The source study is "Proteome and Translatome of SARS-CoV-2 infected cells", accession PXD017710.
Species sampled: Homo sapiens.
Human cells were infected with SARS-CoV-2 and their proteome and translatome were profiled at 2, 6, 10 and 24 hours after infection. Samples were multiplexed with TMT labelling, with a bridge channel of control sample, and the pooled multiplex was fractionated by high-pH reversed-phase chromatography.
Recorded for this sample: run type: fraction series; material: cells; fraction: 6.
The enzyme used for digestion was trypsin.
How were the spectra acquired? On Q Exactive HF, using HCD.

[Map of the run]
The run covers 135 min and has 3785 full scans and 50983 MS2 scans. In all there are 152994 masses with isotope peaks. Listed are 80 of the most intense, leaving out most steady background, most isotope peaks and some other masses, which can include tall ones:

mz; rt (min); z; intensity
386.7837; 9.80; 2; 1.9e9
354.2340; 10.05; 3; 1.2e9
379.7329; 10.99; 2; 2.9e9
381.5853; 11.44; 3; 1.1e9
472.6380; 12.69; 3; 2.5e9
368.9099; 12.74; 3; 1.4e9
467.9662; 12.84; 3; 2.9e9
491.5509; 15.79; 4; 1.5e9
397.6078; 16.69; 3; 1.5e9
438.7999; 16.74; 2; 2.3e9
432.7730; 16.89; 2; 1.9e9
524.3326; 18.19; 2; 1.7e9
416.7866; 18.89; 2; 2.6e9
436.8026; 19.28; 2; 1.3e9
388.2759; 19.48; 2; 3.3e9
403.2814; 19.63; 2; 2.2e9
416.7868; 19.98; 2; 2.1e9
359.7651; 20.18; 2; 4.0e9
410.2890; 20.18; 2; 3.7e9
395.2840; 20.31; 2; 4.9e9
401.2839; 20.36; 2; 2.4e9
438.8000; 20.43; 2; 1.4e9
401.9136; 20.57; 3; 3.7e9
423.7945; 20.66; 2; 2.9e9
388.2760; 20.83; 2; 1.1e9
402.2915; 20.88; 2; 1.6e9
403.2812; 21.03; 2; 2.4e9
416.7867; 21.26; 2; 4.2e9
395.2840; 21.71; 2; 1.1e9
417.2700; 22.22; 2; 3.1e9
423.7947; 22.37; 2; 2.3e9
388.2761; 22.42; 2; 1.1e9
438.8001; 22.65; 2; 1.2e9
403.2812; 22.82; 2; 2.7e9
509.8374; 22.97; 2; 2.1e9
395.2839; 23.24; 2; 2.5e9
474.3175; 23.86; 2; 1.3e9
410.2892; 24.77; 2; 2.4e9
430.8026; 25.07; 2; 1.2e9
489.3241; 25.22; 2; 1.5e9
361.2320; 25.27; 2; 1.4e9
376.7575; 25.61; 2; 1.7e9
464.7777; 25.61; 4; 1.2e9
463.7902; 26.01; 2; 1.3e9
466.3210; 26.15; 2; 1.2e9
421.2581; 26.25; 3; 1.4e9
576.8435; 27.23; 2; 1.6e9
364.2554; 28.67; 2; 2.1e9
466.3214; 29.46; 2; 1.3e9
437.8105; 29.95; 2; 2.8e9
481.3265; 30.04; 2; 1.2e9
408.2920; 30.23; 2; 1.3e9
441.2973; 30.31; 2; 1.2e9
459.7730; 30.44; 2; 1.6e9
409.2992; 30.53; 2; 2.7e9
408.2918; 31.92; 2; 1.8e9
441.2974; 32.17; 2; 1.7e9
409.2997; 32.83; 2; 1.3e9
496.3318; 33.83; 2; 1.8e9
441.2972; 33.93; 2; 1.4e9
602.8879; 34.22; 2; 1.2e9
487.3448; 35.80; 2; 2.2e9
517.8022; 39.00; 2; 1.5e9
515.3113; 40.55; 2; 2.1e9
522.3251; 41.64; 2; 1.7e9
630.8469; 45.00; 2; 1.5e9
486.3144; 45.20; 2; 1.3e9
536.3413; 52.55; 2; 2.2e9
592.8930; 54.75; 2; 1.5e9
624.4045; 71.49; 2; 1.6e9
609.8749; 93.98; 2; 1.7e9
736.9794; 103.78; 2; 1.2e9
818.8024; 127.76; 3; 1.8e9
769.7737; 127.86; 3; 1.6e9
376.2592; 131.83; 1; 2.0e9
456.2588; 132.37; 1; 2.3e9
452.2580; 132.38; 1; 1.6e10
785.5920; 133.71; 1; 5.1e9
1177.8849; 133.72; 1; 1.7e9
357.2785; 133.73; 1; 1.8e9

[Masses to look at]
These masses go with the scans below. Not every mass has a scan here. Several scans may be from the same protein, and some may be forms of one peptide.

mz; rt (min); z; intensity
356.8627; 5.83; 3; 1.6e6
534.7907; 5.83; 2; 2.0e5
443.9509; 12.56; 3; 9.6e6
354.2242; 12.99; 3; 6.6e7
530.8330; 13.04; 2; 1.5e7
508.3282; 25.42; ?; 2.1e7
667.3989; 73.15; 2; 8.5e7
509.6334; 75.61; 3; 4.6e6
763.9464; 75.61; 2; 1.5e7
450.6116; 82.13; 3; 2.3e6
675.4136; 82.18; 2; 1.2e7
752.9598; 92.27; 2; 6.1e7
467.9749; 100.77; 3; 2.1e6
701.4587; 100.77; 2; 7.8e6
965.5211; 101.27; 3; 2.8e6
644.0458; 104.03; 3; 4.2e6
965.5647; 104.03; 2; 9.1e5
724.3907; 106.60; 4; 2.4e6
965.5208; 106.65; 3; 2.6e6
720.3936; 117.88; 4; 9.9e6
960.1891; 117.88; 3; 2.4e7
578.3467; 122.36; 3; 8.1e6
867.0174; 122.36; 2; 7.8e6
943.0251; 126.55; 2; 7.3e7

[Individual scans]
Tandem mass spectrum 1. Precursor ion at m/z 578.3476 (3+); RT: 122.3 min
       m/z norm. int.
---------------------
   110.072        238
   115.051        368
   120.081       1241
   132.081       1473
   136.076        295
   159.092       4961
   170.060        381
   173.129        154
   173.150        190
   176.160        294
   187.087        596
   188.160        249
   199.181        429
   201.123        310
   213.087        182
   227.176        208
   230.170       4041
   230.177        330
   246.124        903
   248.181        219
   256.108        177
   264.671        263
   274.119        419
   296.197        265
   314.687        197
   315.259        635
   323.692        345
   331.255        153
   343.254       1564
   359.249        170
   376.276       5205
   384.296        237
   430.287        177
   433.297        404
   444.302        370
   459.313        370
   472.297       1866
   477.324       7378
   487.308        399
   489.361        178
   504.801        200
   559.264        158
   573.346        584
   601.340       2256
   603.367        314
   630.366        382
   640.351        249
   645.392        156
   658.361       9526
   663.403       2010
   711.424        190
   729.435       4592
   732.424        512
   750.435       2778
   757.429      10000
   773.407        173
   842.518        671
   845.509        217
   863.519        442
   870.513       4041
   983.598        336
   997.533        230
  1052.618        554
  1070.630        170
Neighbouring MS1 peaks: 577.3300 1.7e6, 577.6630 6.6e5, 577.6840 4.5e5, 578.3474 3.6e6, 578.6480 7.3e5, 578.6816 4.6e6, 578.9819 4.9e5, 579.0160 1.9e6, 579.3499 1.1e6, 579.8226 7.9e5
Peptide: [TMT6plex]-LEEGVLLSWTK[TMT6plex] (99%)
Source protein: Hexokinase HKDC1 (HKDC1, Q2TB90)
Assigned peaks: 159.092 [W immonium], 173.129 [int LS-CO], 199.181 [int LL-CO], 201.123 [int LS], 227.176 [int LL], 230.170 [cleaved tag], 246.124 [int SW-CO], 256.108 [int SW-H2O], 274.119 [int SW], 315.259 [a1], 323.692 [y3-NH3++], 343.254 [b1], 359.249 [y1-NH3], 376.276 [y1], 444.302 [a2], 459.313 [y2-H2O], 472.297 [b2], 477.324 [y2], 573.346 [a3], 601.340 [b3], 630.366 [a4], 640.351 [b4-H2O], 645.392 [y3-H2O], 658.361 [b4], 663.403 [y3], 729.435 [a5], 732.424 [y4-H2O], 750.435 [y4], 757.429 [b5], 842.518 [a6], 845.509 [y5-H2O], 863.519 [y5], 870.513 [b6], 983.598 [b7], 1052.618 [b8-H2O], 1070.630 [b8]

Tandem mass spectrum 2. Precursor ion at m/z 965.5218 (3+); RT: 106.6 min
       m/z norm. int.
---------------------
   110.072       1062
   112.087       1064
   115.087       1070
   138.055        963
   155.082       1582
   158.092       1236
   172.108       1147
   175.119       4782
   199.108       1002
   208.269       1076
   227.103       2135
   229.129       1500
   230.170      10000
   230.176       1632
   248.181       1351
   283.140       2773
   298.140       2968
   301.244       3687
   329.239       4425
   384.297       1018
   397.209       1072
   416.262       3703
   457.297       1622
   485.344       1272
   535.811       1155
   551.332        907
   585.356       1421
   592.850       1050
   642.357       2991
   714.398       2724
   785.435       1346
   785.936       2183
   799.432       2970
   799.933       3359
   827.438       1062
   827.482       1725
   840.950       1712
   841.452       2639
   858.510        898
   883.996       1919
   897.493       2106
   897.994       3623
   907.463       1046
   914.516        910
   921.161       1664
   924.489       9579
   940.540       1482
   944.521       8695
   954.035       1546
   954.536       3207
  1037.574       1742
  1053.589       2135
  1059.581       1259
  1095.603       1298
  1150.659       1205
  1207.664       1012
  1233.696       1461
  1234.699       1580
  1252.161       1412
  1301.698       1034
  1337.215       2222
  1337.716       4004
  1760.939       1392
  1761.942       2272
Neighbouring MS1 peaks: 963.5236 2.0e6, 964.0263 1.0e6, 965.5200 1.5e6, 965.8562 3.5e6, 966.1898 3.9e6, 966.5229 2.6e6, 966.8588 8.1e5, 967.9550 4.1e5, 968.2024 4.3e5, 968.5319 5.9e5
Peptide: [TMT6plex]-VQQELSRPGMLEM[Oxidation]LLPGQPEAVAR (98%)
Source protein: Glutathione synthetase (GSS, P48637)
Assigned peaks: 112.087 [R-NH3 immonium], 155.082 [int PG], 158.092 [y1-NH3], 175.119 [y1], 199.108 [int PE-CO], 227.103 [int PE], 229.129 [y2-NH3], 230.170 [cleaved tag], 283.140 [int PGQ], 298.140 [int PEA], 301.244 [a1], 329.239 [b1], 397.209 [int PEAV], 416.262 [y4], 457.297 [b2], 535.811 [b7++], 585.356 [b3], 642.357 [y6], 714.398 [b4], 799.432 [b12++], 799.933 [b12++ isotope], 827.438 [y8], 827.482 [b5], 897.493 [b6-NH3], 907.463 [y9-NH3], 914.516 [b6], 924.489 [y9], 1037.574 [y10], 1053.589 [b7-NH3], 1150.659 [y11], 1207.664 [b9-NH3], 1233.696 [y12-CH4SO], 1234.699 [y12-CH4SO isotope], 1337.716 [b10-H2O], 1760.939 [y17-CH4SO], 1761.942 [y17-CH4SO isotope]

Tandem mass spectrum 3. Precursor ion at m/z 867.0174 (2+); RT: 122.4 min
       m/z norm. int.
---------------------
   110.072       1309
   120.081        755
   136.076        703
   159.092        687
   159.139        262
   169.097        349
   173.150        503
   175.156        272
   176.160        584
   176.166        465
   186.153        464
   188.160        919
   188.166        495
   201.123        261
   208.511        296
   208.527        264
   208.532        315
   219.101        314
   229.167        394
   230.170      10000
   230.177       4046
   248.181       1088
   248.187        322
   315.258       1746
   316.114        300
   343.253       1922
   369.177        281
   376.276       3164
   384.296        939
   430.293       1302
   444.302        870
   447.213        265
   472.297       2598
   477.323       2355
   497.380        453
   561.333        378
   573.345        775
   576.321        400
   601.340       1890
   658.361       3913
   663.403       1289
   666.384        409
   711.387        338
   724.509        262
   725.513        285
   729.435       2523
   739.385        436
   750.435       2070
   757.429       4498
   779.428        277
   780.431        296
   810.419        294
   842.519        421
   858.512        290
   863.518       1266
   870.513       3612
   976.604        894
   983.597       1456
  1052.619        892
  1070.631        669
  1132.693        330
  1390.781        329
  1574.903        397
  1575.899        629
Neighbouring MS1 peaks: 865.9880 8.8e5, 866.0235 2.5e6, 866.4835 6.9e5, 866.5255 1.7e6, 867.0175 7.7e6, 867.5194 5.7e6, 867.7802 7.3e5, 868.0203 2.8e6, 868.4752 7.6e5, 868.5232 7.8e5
The same neutral mass as scan 1, in a different charge state and at about the same time. Recurring here: that scan's b6, b7, b8, y1, y2, y3, y4 and y5.
Peptide: [TMT6plex]-LEEGVLLSWTK[TMT6plex] (99%)
Source protein: Hexokinase HKDC1 (HKDC1, Q2TB90)
Assigned peaks: 159.092 [W immonium], 201.123 [int LS], 230.170 [cleaved tag], 315.258 [a1], 316.114 [int EEG], 343.253 [b1], 376.276 [y1], 444.302 [a2], 472.297 [b2], 477.323 [y2], 573.345 [a3], 601.340 [b3], 658.361 [b4], 663.403 [y3], 729.435 [a5], 750.435 [y4], 757.429 [b5], 842.519 [a6], 863.518 [y5], 870.513 [b6], 976.604 [y6], 983.597 [b7], 1052.619 [b8-H2O], 1070.631 [b8], 1132.693 [y8], 1390.781 [y10]

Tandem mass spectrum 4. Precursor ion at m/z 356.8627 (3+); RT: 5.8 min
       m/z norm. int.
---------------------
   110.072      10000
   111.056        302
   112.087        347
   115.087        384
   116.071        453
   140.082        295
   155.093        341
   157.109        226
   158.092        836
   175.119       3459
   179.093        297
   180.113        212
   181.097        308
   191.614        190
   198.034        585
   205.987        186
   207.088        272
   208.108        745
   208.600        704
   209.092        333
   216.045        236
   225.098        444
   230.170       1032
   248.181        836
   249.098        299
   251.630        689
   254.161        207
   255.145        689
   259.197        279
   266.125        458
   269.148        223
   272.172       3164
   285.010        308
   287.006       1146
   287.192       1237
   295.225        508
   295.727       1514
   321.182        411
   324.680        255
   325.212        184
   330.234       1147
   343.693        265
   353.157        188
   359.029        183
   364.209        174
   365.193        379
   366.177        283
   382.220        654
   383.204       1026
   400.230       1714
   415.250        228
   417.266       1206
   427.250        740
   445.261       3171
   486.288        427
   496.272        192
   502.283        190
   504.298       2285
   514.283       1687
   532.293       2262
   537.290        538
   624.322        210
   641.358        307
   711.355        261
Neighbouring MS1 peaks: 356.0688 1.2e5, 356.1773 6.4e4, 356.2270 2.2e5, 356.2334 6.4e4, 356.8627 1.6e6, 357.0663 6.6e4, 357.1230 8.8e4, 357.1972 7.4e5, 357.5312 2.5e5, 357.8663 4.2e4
Peptide: [TMT6plex]-GASSHQPR (99%)
Source protein: NEDD4-binding protein 1 (N4BP1, O75113)
Assigned peaks: 110.072 [H immonium], 112.087 [R-NH3 immonium], 157.109 [y1-H2O], 158.092 [y1-NH3], 175.119 [y1], 207.088 [int SH-H2O], 225.098 [int SH], 230.170 [cleaved tag], 254.161 [y2-H2O], 255.145 [y2-NH3], 259.197 [a1], 266.125 [int HQ], 269.148 [y4++], 272.172 [y2], 287.192 [b1], 330.234 [a2], 353.157 [int SHQ], 382.220 [y3-H2O], 383.204 [y3-NH3], 400.230 [y3], 417.266 [a3], 427.250 [b3-H2O], 445.261 [b3], 504.298 [a4], 514.283 [b4-H2O], 532.293 [b4], 537.290 [y4], 624.322 [y5], 711.355 [y6]

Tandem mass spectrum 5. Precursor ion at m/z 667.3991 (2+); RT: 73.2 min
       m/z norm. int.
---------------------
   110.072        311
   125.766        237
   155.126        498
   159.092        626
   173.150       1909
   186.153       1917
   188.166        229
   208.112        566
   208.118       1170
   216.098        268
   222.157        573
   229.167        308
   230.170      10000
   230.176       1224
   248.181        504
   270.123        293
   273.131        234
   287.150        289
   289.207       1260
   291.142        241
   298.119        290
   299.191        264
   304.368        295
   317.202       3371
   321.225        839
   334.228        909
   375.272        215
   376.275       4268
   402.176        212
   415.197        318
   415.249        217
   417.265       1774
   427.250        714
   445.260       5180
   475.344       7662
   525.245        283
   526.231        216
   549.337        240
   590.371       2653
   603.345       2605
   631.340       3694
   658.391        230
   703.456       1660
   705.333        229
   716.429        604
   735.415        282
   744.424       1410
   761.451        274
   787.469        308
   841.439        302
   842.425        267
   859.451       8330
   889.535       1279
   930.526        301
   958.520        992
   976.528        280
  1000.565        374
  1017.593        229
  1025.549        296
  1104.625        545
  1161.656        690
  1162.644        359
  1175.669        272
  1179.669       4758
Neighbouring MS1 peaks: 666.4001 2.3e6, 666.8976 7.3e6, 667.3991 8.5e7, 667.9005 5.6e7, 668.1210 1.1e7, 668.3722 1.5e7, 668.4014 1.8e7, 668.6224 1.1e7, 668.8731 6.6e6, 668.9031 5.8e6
Peptide: [TMT6plex]-SQWLDVK[TMT6plex] (99%)
Source protein: Glutathione S-transferase Mu 3 (GSTM3, P21266)
Assigned peaks: 159.092 [W immonium], 230.170 [cleaved tag], 289.207 [a1], 317.202 [b1], 376.275 [y1], 415.197 [int WLD], 417.265 [a2], 427.250 [b2-H2O], 445.260 [b2], 475.344 [y2], 590.371 [y3], 603.345 [a3], 631.340 [b3], 658.391 [precursor-H2O++], 703.456 [y4], 716.429 [a4], 744.424 [b4], 841.439 [b5-H2O], 842.425 [b5-NH3], 859.451 [b5], 889.535 [y5], 930.526 [a6], 958.520 [b6], 1000.565 [y6-NH3], 1017.593 [y6]

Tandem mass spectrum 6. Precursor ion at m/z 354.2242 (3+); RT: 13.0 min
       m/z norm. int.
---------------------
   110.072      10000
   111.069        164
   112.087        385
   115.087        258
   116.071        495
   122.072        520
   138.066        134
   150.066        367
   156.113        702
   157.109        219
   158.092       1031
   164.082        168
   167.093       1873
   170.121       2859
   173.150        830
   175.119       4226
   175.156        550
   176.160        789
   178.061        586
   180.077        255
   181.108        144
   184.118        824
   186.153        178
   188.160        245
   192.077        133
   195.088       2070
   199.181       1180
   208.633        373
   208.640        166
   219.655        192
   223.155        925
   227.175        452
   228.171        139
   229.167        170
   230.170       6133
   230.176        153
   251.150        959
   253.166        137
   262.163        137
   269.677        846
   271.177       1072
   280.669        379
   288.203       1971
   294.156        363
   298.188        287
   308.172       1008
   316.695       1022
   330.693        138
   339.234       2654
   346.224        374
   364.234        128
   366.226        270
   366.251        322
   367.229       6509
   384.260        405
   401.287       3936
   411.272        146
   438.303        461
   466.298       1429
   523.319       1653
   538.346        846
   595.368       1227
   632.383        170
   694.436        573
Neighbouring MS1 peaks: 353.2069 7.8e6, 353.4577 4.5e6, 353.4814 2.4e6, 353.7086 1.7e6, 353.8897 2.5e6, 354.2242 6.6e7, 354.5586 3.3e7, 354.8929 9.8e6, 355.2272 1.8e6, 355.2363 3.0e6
Peptide: [TMT6plex]-HVGHLLR (99%)
Source protein: Glutathione synthetase (GSS, P48637)
Assigned peaks: 110.072 [H immonium], 112.087 [R-NH3 immonium], 157.109 [y1-H2O], 158.092 [y1-NH3], 167.093 [int GH-CO], 175.119 [y1], 184.118 [b1++], 195.088 [int GH], 199.181 [int LL-CO], 223.155 [int HL-CO], 227.175 [int LL], 230.170 [cleaved tag], 251.150 [int HL], 262.163 [b3++], 269.677 [y4++], 271.177 [y2-NH3], 288.203 [y2], 294.156 [int VGH], 298.188 [y5++], 308.172 [int GHL], 330.693 [b4++], 339.234 [a1], 364.234 [int HLL], 367.229 [b1], 384.260 [y3-NH3], 401.287 [y3], 438.303 [a2], 466.298 [b2], 523.319 [b3], 538.346 [y4], 595.368 [y5], 694.436 [y6]

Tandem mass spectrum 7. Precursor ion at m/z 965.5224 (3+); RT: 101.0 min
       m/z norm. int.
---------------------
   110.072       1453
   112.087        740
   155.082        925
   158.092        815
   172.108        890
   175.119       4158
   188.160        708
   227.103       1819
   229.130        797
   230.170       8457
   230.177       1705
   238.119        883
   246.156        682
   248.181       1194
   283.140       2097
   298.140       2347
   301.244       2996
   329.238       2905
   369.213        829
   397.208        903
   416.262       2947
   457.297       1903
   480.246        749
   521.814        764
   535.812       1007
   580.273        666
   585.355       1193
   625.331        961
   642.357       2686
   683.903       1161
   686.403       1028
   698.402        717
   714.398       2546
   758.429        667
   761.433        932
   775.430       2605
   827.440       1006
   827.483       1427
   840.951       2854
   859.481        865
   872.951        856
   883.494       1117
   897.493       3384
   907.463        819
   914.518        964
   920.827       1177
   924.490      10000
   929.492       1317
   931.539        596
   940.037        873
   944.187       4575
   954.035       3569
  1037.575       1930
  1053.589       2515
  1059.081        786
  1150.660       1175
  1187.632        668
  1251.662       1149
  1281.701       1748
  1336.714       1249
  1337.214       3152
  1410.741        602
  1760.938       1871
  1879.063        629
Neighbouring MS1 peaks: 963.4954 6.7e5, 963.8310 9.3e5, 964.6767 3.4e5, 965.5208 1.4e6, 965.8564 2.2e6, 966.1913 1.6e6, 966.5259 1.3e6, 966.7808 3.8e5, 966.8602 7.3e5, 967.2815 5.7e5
Same precursor as scan 2, but 6 min earlier. A modification may sit on another residue here, which would move the fragments between the two sites. The peaks in common include that scan's b7++, y1, y4, y6, y8, y9, y10 and y11.
Peptide: [TMT6plex]-VQQELSRPGM[Oxidation]LEMLLPGQPEAVAR (98%)
Source protein: Glutathione synthetase (GSS, P48637)
Assigned peaks: 112.087 [R-NH3 immonium], 155.082 [int PG], 158.092 [y1-NH3], 175.119 [y1], 227.103 [int PE], 229.130 [y2-NH3], 230.170 [cleaved tag], 246.156 [y2], 283.140 [int PGQ], 298.140 [int PEA], 301.244 [a1], 329.238 [b1], 397.208 [int PEAV], 416.262 [y4], 457.297 [b2], 535.812 [b7++], 580.273 [int PGQPEA], 585.355 [b3], 625.331 [y6-NH3], 642.357 [y6], 686.403 [a4], 714.398 [b4], 827.440 [y8], 827.483 [b5], 872.951 [b13++], 897.493 [b6-NH3], 907.463 [y9-NH3], 914.518 [b6], 924.490 [y9], 929.492 [b14++], 944.187 [precursor-CH4SO+++], 1037.575 [y10], 1053.589 [b7-NH3], 1150.660 [y11], 1281.701 [y12], 1410.741 [y13], 1760.938 [y17-CH4SO]

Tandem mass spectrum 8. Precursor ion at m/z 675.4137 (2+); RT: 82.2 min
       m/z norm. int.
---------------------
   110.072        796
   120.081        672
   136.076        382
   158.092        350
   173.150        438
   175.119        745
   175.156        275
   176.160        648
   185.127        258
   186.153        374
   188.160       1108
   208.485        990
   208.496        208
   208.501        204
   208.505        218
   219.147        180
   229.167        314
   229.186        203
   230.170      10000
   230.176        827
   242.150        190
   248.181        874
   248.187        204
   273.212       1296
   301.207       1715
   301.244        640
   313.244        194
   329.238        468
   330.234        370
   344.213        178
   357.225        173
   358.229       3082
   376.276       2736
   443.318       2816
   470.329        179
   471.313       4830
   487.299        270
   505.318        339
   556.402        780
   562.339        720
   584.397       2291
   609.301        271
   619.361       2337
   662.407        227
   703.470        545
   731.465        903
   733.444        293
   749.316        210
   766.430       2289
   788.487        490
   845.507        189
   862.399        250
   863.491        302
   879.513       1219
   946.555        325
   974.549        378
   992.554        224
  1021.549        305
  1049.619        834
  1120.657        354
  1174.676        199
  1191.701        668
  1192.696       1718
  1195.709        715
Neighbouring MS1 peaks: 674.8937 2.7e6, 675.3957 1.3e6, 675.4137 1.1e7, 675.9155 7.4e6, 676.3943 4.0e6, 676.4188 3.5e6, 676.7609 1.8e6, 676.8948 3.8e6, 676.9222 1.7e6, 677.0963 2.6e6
Peptide: [TMT6plex]-AGLLFGGEK[TMT6plex] (99%)
Source protein: Hexokinase HKDC1 (HKDC1, Q2TB90)
Assigned peaks: 120.081 [F immonium], 230.170 [cleaved tag], 273.212 [a1], 301.207 [b1], 330.234 [a2], 358.229 [b2], 376.276 [y1], 443.318 [a3], 471.313 [b3], 505.318 [y2], 556.402 [a4], 562.339 [y3], 584.397 [b4], 619.361 [y4], 703.470 [a5], 731.465 [b5], 766.430 [y5], 788.487 [b6], 845.507 [b7], 879.513 [y6], 946.555 [a8], 974.549 [b8], 1049.619 [y8]

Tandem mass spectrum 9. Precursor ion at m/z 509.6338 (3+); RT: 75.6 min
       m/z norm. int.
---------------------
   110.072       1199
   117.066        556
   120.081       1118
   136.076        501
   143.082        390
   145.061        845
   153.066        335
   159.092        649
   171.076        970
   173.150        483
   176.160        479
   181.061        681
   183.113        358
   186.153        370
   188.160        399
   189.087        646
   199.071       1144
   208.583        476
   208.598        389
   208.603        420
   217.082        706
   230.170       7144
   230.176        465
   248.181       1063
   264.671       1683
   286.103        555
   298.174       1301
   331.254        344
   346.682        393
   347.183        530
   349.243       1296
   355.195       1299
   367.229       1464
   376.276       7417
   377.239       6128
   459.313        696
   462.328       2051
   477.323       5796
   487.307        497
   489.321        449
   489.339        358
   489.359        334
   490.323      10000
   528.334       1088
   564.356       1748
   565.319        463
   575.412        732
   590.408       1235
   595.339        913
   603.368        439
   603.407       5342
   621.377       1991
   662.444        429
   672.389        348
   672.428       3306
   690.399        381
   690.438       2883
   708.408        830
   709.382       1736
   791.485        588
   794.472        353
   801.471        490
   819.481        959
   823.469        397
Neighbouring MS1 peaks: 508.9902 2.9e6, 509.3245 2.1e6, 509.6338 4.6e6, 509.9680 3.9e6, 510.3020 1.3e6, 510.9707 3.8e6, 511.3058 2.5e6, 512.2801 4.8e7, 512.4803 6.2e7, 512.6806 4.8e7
Peptide: [TMT6plex]-FLLSESGSTK[TMT6plex] (99%)
Source protein: Hexokinase HKDC1 (HKDC1, Q2TB90)
Assigned peaks: 117.066 [int SG-CO], 120.081 [F immonium], 145.061 [int SG], 171.076 [int ST-H2O], 189.087 [int ST], 199.071 [int SE-H2O], 217.082 [int SE], 230.170 [cleaved tag], 349.243 [a1], 376.276 [y1], 377.239 [b1], 459.313 [y2-H2O], 462.328 [a2], 477.323 [y2], 490.323 [b2], 564.356 [y3], 575.412 [a3], 603.368 [y4-H2O], 603.407 [b3], 621.377 [y4], 662.444 [a4], 672.428 [b4-H2O], 690.399 [y5-H2O], 690.438 [b4], 708.408 [y5], 791.485 [a5], 801.471 [b5-H2O], 819.481 [b5]

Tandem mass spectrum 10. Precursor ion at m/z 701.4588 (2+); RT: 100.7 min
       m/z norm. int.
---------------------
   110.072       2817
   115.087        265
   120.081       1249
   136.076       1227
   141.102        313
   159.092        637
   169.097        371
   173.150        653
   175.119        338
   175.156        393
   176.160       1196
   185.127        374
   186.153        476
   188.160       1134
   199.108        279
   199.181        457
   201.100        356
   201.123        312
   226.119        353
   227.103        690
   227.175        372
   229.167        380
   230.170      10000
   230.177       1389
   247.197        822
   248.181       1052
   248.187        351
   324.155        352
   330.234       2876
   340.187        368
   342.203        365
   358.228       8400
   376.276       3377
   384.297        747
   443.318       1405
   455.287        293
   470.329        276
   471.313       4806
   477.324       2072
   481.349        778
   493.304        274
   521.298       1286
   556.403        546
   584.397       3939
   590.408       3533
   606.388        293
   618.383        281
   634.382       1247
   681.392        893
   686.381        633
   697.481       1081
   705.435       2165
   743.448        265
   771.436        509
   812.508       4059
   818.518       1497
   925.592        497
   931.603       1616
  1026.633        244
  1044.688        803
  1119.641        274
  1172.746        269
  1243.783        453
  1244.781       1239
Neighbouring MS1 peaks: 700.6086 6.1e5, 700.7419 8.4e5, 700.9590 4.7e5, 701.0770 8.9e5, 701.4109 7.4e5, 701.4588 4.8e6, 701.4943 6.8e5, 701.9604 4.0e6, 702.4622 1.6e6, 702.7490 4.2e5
Peptide: [TMT6plex]-QILIDLTK[TMT6plex] (99%)
Source protein: Hexokinase HKDC1 (HKDC1, Q2TB90)
Assigned peaks: 199.181 [int IL-CO], 227.175 [int IL], 230.170 [cleaved tag], 330.234 [a1], 342.203 [int LID], 358.228 [b1], 376.276 [y1], 443.318 [a2], 455.287 [int ILID], 471.313 [b2], 477.324 [y2], 556.403 [a3], 584.397 [b3], 590.408 [y3], 697.481 [b4], 705.435 [y4], 812.508 [b5], 818.518 [y5], 925.592 [b6], 931.603 [y6], 1026.633 [b7], 1044.688 [y7]

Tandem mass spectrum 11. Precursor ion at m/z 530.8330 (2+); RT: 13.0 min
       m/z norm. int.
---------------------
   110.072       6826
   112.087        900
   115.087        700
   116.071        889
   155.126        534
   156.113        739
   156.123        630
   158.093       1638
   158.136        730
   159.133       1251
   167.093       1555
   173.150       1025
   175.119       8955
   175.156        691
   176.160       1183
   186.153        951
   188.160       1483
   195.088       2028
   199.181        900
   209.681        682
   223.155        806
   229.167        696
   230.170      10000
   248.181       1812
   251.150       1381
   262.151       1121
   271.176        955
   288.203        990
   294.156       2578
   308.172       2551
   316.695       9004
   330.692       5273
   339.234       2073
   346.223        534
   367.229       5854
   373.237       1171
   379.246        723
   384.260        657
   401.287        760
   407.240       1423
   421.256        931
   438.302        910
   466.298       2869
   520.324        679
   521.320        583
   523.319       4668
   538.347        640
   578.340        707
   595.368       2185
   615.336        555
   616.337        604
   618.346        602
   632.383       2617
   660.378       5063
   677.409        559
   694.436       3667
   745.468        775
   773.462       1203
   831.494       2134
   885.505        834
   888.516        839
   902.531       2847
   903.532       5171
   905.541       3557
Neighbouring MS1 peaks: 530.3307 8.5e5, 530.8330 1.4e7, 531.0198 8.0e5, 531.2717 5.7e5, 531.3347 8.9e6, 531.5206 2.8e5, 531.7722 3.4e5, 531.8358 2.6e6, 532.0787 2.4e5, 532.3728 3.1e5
The same neutral mass as scan 6, in a different charge state and at about the same time. The peaks in common include scan 6's b3, b4++, y1, y2, y3, y4, y5 and y6.
Peptide: [TMT6plex]-HVGHLLR (99%)
Source protein: Glutathione synthetase (GSS, P48637)
Assigned peaks: 110.072 [H immonium], 112.087 [R-NH3 immonium], 158.093 [y1-NH3], 167.093 [int GH-CO], 175.119 [y1], 195.088 [int GH], 223.155 [int HL-CO], 230.170 [cleaved tag], 251.150 [int HL], 271.176 [y2-NH3], 288.203 [y2], 294.156 [int VGH], 308.172 [int GHL], 330.692 [b4++], 339.234 [a1], 367.229 [b1], 384.260 [y3-NH3], 401.287 [y3], 407.240 [int VGHL], 421.256 [int GHLL], 438.302 [a2], 466.298 [b2], 521.320 [y4-NH3], 523.319 [b3], 538.347 [y4], 578.340 [y5-NH3], 595.368 [y5], 632.383 [a4], 660.378 [b4], 677.409 [y6-NH3], 694.436 [y6], 745.468 [a5], 773.462 [b5]

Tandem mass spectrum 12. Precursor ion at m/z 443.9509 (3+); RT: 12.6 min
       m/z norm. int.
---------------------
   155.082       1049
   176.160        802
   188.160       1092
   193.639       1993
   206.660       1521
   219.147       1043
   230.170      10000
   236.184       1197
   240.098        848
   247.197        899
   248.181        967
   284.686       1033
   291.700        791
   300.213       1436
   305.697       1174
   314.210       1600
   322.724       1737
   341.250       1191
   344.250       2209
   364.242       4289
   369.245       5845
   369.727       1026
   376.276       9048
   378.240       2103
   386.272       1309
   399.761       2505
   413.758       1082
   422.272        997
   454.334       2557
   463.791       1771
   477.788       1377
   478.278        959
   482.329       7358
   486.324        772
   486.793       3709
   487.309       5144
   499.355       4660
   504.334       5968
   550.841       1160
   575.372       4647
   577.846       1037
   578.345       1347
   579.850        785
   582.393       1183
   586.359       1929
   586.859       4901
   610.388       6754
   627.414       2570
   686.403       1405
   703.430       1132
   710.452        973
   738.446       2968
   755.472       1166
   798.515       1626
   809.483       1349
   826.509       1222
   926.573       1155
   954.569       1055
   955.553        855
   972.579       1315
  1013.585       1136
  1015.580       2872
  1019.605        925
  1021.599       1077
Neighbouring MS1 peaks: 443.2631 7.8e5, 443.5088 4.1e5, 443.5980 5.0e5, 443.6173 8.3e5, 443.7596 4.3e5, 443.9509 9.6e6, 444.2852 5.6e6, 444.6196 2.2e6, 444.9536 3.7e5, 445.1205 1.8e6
Peptide: [TMT6plex]-RLQQAQK[TMT6plex] (99%)
Source protein: Hexokinase HKDC1 (HKDC1, Q2TB90) (or a close relative)
Assigned peaks: 193.639 [b1++], 230.170 [cleaved tag], 305.697 [b3-NH3++], 314.210 [b3++], 369.727 [b4-NH3++], 376.276 [y1], 378.240 [b4++], 386.272 [b1], 413.758 [b5++], 477.788 [b6++], 482.329 [b2-NH3], 486.324 [y2-H2O], 487.309 [y2-NH3], 499.355 [b2], 504.334 [y2], 575.372 [y3], 610.388 [b3-NH3], 627.414 [b3], 686.403 [y4-NH3], 703.430 [y4], 738.446 [b4-NH3], 755.472 [b4], 798.515 [a5], 809.483 [b5-NH3], 826.509 [b5], 926.573 [a6], 954.569 [b6]

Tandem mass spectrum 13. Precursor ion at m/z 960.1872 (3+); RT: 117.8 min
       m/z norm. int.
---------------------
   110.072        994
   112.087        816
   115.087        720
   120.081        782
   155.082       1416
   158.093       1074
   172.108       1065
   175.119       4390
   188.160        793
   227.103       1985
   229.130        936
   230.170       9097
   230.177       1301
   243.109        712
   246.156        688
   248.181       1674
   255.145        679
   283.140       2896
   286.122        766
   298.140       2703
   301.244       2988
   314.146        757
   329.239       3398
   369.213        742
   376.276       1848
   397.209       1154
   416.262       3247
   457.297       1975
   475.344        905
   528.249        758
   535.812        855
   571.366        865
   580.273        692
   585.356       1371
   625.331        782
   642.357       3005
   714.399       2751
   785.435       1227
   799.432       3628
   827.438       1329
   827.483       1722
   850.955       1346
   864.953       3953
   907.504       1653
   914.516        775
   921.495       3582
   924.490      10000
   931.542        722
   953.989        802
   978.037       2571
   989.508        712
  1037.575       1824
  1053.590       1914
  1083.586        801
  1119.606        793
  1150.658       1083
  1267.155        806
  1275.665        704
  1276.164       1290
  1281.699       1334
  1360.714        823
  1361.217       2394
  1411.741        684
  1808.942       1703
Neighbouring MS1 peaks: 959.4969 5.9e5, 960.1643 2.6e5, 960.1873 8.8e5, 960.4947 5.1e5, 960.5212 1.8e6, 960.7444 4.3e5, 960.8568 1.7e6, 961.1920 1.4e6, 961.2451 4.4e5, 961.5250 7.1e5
Compared with scan 2, the neutral mass is about 16.00 Da lighter. Shared peaks include that scan's b12++, y1, y4, y6, y8, y9, y10 and y11.
Peptide: [TMT6plex]-VQQELSRPGMLEMLLPGQPEAVAR (99%)
Source protein: Glutathione synthetase (GSS, P48637)
Assigned peaks: 112.087 [R-NH3 immonium], 155.082 [int PG], 158.093 [y1-NH3], 175.119 [y1], 227.103 [int PE], 229.130 [y2-NH3], 230.170 [cleaved tag], 246.156 [y2], 283.140 [int PGQ], 286.122 [int PGM], 298.140 [int PEA], 301.244 [a1], 329.239 [b1], 397.209 [int PEAV], 416.262 [y4], 457.297 [b2], 528.249 [int PGMLE], 535.812 [b7++], 580.273 [int PGQPEA], 585.356 [b3], 625.331 [y6-NH3], 642.357 [y6], 714.399 [b4], 799.432 [b12++], 827.438 [y8], 827.483 [b5], 864.953 [b13++], 914.516 [b6], 921.495 [b14++], 924.490 [y9], 978.037 [b15++], 1037.575 [y10], 1053.590 [b7-NH3], 1150.658 [y11], 1267.155 [y23-NH3++], 1275.665 [y23++], 1276.164 [y23++ isotope], 1281.699 [y12], 1808.942 [y17]

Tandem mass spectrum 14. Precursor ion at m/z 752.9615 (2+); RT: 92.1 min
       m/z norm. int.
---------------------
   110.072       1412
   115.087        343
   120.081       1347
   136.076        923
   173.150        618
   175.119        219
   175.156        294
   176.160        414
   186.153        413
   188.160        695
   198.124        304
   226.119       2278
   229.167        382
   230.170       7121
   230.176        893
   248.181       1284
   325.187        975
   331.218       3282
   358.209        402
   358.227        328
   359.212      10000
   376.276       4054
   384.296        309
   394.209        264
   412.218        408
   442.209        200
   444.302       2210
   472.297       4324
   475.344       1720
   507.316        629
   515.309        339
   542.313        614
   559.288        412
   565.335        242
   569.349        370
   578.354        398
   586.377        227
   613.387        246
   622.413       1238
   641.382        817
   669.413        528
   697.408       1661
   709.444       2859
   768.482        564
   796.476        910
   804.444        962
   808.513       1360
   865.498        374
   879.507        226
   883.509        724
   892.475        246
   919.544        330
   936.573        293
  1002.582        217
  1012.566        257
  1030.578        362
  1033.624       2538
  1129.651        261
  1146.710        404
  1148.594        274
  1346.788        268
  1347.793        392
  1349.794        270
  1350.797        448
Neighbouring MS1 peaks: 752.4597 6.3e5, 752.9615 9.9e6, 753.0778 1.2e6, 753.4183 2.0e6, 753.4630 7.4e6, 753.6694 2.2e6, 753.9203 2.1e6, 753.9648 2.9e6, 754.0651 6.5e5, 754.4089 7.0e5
Peptide: [TMT6plex]-ELPQVSFVK[TMT6plex] (99%)
Source protein: Glutaredoxin-3 (GLRX3, O76003)
Assigned peaks: 120.081 [F immonium], 198.124 [int PQ-CO], 226.119 [int PQ], 230.170 [cleaved tag], 325.187 [int PQV], 331.218 [a1], 359.212 [b1], 376.276 [y1], 412.218 [int PQVS], 444.302 [a2], 472.297 [b2], 475.344 [y2], 559.288 [int PQVSF], 569.349 [b3], 622.413 [y3], 669.413 [a4], 697.408 [b4], 709.444 [y4], 768.482 [a5], 796.476 [b5], 808.513 [y5], 865.498 [b6-H2O], 883.509 [b6], 919.544 [y6-NH3], 936.573 [y6], 1002.582 [a7], 1012.566 [b7-H2O], 1030.578 [b7], 1033.624 [y7], 1129.651 [b8], 1146.710 [y8]

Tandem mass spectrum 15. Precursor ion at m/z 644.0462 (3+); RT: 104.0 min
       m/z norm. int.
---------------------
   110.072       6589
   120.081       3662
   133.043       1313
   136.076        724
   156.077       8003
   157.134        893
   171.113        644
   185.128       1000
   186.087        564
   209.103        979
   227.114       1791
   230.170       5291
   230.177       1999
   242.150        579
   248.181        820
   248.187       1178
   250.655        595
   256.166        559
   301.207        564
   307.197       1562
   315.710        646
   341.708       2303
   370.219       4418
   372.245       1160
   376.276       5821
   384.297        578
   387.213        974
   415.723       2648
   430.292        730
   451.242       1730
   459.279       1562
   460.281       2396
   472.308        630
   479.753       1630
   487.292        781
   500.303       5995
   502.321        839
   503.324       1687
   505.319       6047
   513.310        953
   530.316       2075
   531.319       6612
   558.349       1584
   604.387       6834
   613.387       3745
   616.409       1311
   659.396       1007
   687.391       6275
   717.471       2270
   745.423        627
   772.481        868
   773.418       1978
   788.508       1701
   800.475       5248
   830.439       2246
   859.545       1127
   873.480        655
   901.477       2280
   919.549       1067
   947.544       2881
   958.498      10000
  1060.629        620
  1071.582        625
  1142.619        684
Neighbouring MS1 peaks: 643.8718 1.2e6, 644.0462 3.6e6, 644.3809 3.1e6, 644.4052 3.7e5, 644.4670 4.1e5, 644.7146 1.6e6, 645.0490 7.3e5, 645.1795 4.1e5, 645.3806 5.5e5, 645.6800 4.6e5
Peptide: [TMT6plex]-AAQLC[Carbamidomethyl]GAGLAAIVEK[TMT6plex] (99%)
Source protein: Hexokinase HKDC1 (HKDC1, Q2TB90)
Assigned peaks: 133.043 [C(cam) immonium], 186.087 [int GAG], 230.170 [cleaved tag], 242.150 [int AGL], 256.166 [int LAA], 301.207 [b1], 372.245 [b2], 376.276 [y1], 472.308 [a3], 500.303 [b3], 505.319 [y2], 604.387 [y3], 613.387 [b4], 717.471 [y4], 745.423 [a5], 773.418 [b5], 788.508 [y5], 830.439 [b6], 859.545 [y6], 873.480 [a7], 901.477 [b7], 958.498 [b8], 1071.582 [b9], 1142.619 [b10]

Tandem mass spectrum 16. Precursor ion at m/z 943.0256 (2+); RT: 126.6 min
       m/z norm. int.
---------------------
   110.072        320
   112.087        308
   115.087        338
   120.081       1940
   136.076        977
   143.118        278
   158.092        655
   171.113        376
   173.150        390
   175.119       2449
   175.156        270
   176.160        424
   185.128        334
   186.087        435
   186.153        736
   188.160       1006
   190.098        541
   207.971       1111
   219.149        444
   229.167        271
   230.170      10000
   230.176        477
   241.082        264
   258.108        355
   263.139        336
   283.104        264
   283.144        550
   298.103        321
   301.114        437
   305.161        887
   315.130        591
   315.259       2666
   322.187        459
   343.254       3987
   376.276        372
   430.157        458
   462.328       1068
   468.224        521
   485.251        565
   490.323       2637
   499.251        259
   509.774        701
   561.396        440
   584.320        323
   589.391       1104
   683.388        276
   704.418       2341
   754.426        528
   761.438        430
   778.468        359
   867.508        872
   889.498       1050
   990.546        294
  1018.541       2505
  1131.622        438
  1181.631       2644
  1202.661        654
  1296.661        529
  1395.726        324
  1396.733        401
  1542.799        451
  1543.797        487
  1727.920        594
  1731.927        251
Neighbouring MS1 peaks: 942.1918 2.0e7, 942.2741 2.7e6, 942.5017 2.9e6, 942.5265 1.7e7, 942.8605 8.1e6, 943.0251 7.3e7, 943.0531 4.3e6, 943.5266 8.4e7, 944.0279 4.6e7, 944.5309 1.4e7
Peptide: [TMT6plex]-LFVDGQEIAVVYFR (99%)
Source protein: Glutathione synthetase (GSS, P48637)
Assigned peaks: 112.087 [R-NH3 immonium], 120.081 [F immonium], 136.076 [Y immonium], 143.118 [int AV-CO], 158.092 [y1-NH3], 171.113 [int AV], 175.119 [y1], 185.128 [int IA], 186.087 [int GQ], 230.170 [cleaved tag], 258.108 [int QE], 263.139 [int VY], 301.114 [int DGQ], 305.161 [y2-NH3], 315.130 [int GQE], 315.259 [a1], 322.187 [y2], 343.254 [b1], 430.157 [int DGQE], 462.328 [a2], 468.224 [y3-NH3], 485.251 [y3], 490.323 [b2], 561.396 [a3], 584.320 [y4], 589.391 [b3], 683.388 [y5], 704.418 [b4], 754.426 [y6], 761.438 [b5], 867.508 [y7], 889.498 [b6], 990.546 [a7], 1018.541 [b7], 1131.622 [b8], 1181.631 [y10], 1202.661 [b9], 1296.661 [y11], 1395.726 [y12], 1396.733 [y12 isotope], 1542.799 [y13], 1543.797 [y13 isotope]

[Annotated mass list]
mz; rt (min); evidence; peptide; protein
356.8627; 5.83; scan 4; [TMT6plex]-GASSHQPR; N4BP1
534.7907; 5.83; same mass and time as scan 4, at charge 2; [TMT6plex]-GASSHQPR; N4BP1
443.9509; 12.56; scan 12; [TMT6plex]-RLQQAQK[TMT6plex]; HKDC1 (or a close relative)
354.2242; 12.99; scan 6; [TMT6plex]-HVGHLLR; GSS
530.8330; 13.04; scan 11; [TMT6plex]-HVGHLLR; GSS
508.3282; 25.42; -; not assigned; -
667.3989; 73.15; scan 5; [TMT6plex]-SQWLDVK[TMT6plex]; GSTM3
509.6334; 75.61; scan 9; [TMT6plex]-FLLSESGSTK[TMT6plex]; HKDC1
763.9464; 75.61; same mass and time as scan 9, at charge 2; [TMT6plex]-FLLSESGSTK[TMT6plex]; HKDC1
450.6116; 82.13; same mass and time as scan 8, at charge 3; [TMT6plex]-AGLLFGGEK[TMT6plex]; HKDC1
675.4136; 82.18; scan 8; [TMT6plex]-AGLLFGGEK[TMT6plex]; HKDC1
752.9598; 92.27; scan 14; [TMT6plex]-ELPQVSFVK[TMT6plex]; GLRX3
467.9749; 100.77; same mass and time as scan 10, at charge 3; [TMT6plex]-QILIDLTK[TMT6plex]; HKDC1
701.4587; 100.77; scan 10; [TMT6plex]-QILIDLTK[TMT6plex]; HKDC1
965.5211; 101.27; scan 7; [TMT6plex]-VQQELSRPGM[Oxidation]LEMLLPGQPEAVAR; GSS
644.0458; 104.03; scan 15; [TMT6plex]-AAQLC[Carbamidomethyl]GAGLAAIVEK[TMT6plex]; HKDC1
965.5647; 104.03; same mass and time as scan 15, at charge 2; [TMT6plex]-AAQLC[Carbamidomethyl]GAGLAAIVEK[TMT6plex]; HKDC1
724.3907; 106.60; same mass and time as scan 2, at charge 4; [TMT6plex]-VQQELSRPGMLEM[Oxidation]LLPGQPEAVAR; GSS
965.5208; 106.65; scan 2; [TMT6plex]-VQQELSRPGMLEM[Oxidation]LLPGQPEAVAR; GSS
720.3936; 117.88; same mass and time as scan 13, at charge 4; [TMT6plex]-VQQELSRPGMLEMLLPGQPEAVAR; GSS
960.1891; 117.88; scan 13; [TMT6plex]-VQQELSRPGMLEMLLPGQPEAVAR; GSS
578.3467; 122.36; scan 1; [TMT6plex]-LEEGVLLSWTK[TMT6plex]; HKDC1
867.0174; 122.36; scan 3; [TMT6plex]-LEEGVLLSWTK[TMT6plex]; HKDC1
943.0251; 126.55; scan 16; [TMT6plex]-LFVDGQEIAVVYFR; GSS

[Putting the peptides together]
- Scans 1, 3, 8, 9, 10, 12 and 15: 6 peptides of Hexokinase HKDC1 (HKDC1, Q2TB90). These scans cover residues 163-173, 316-324, 442-451, 755-762, 829-843 and 909-915 of its 917 residues. 1 of the peptides could also come from a close relative.
- Scans 2, 6, 7, 11, 13 and 16: 3 peptides of Glutathione synthetase (GSS, P48637). These scans cover residues 254-267, 307-330 and 444-450 of its 474 residues.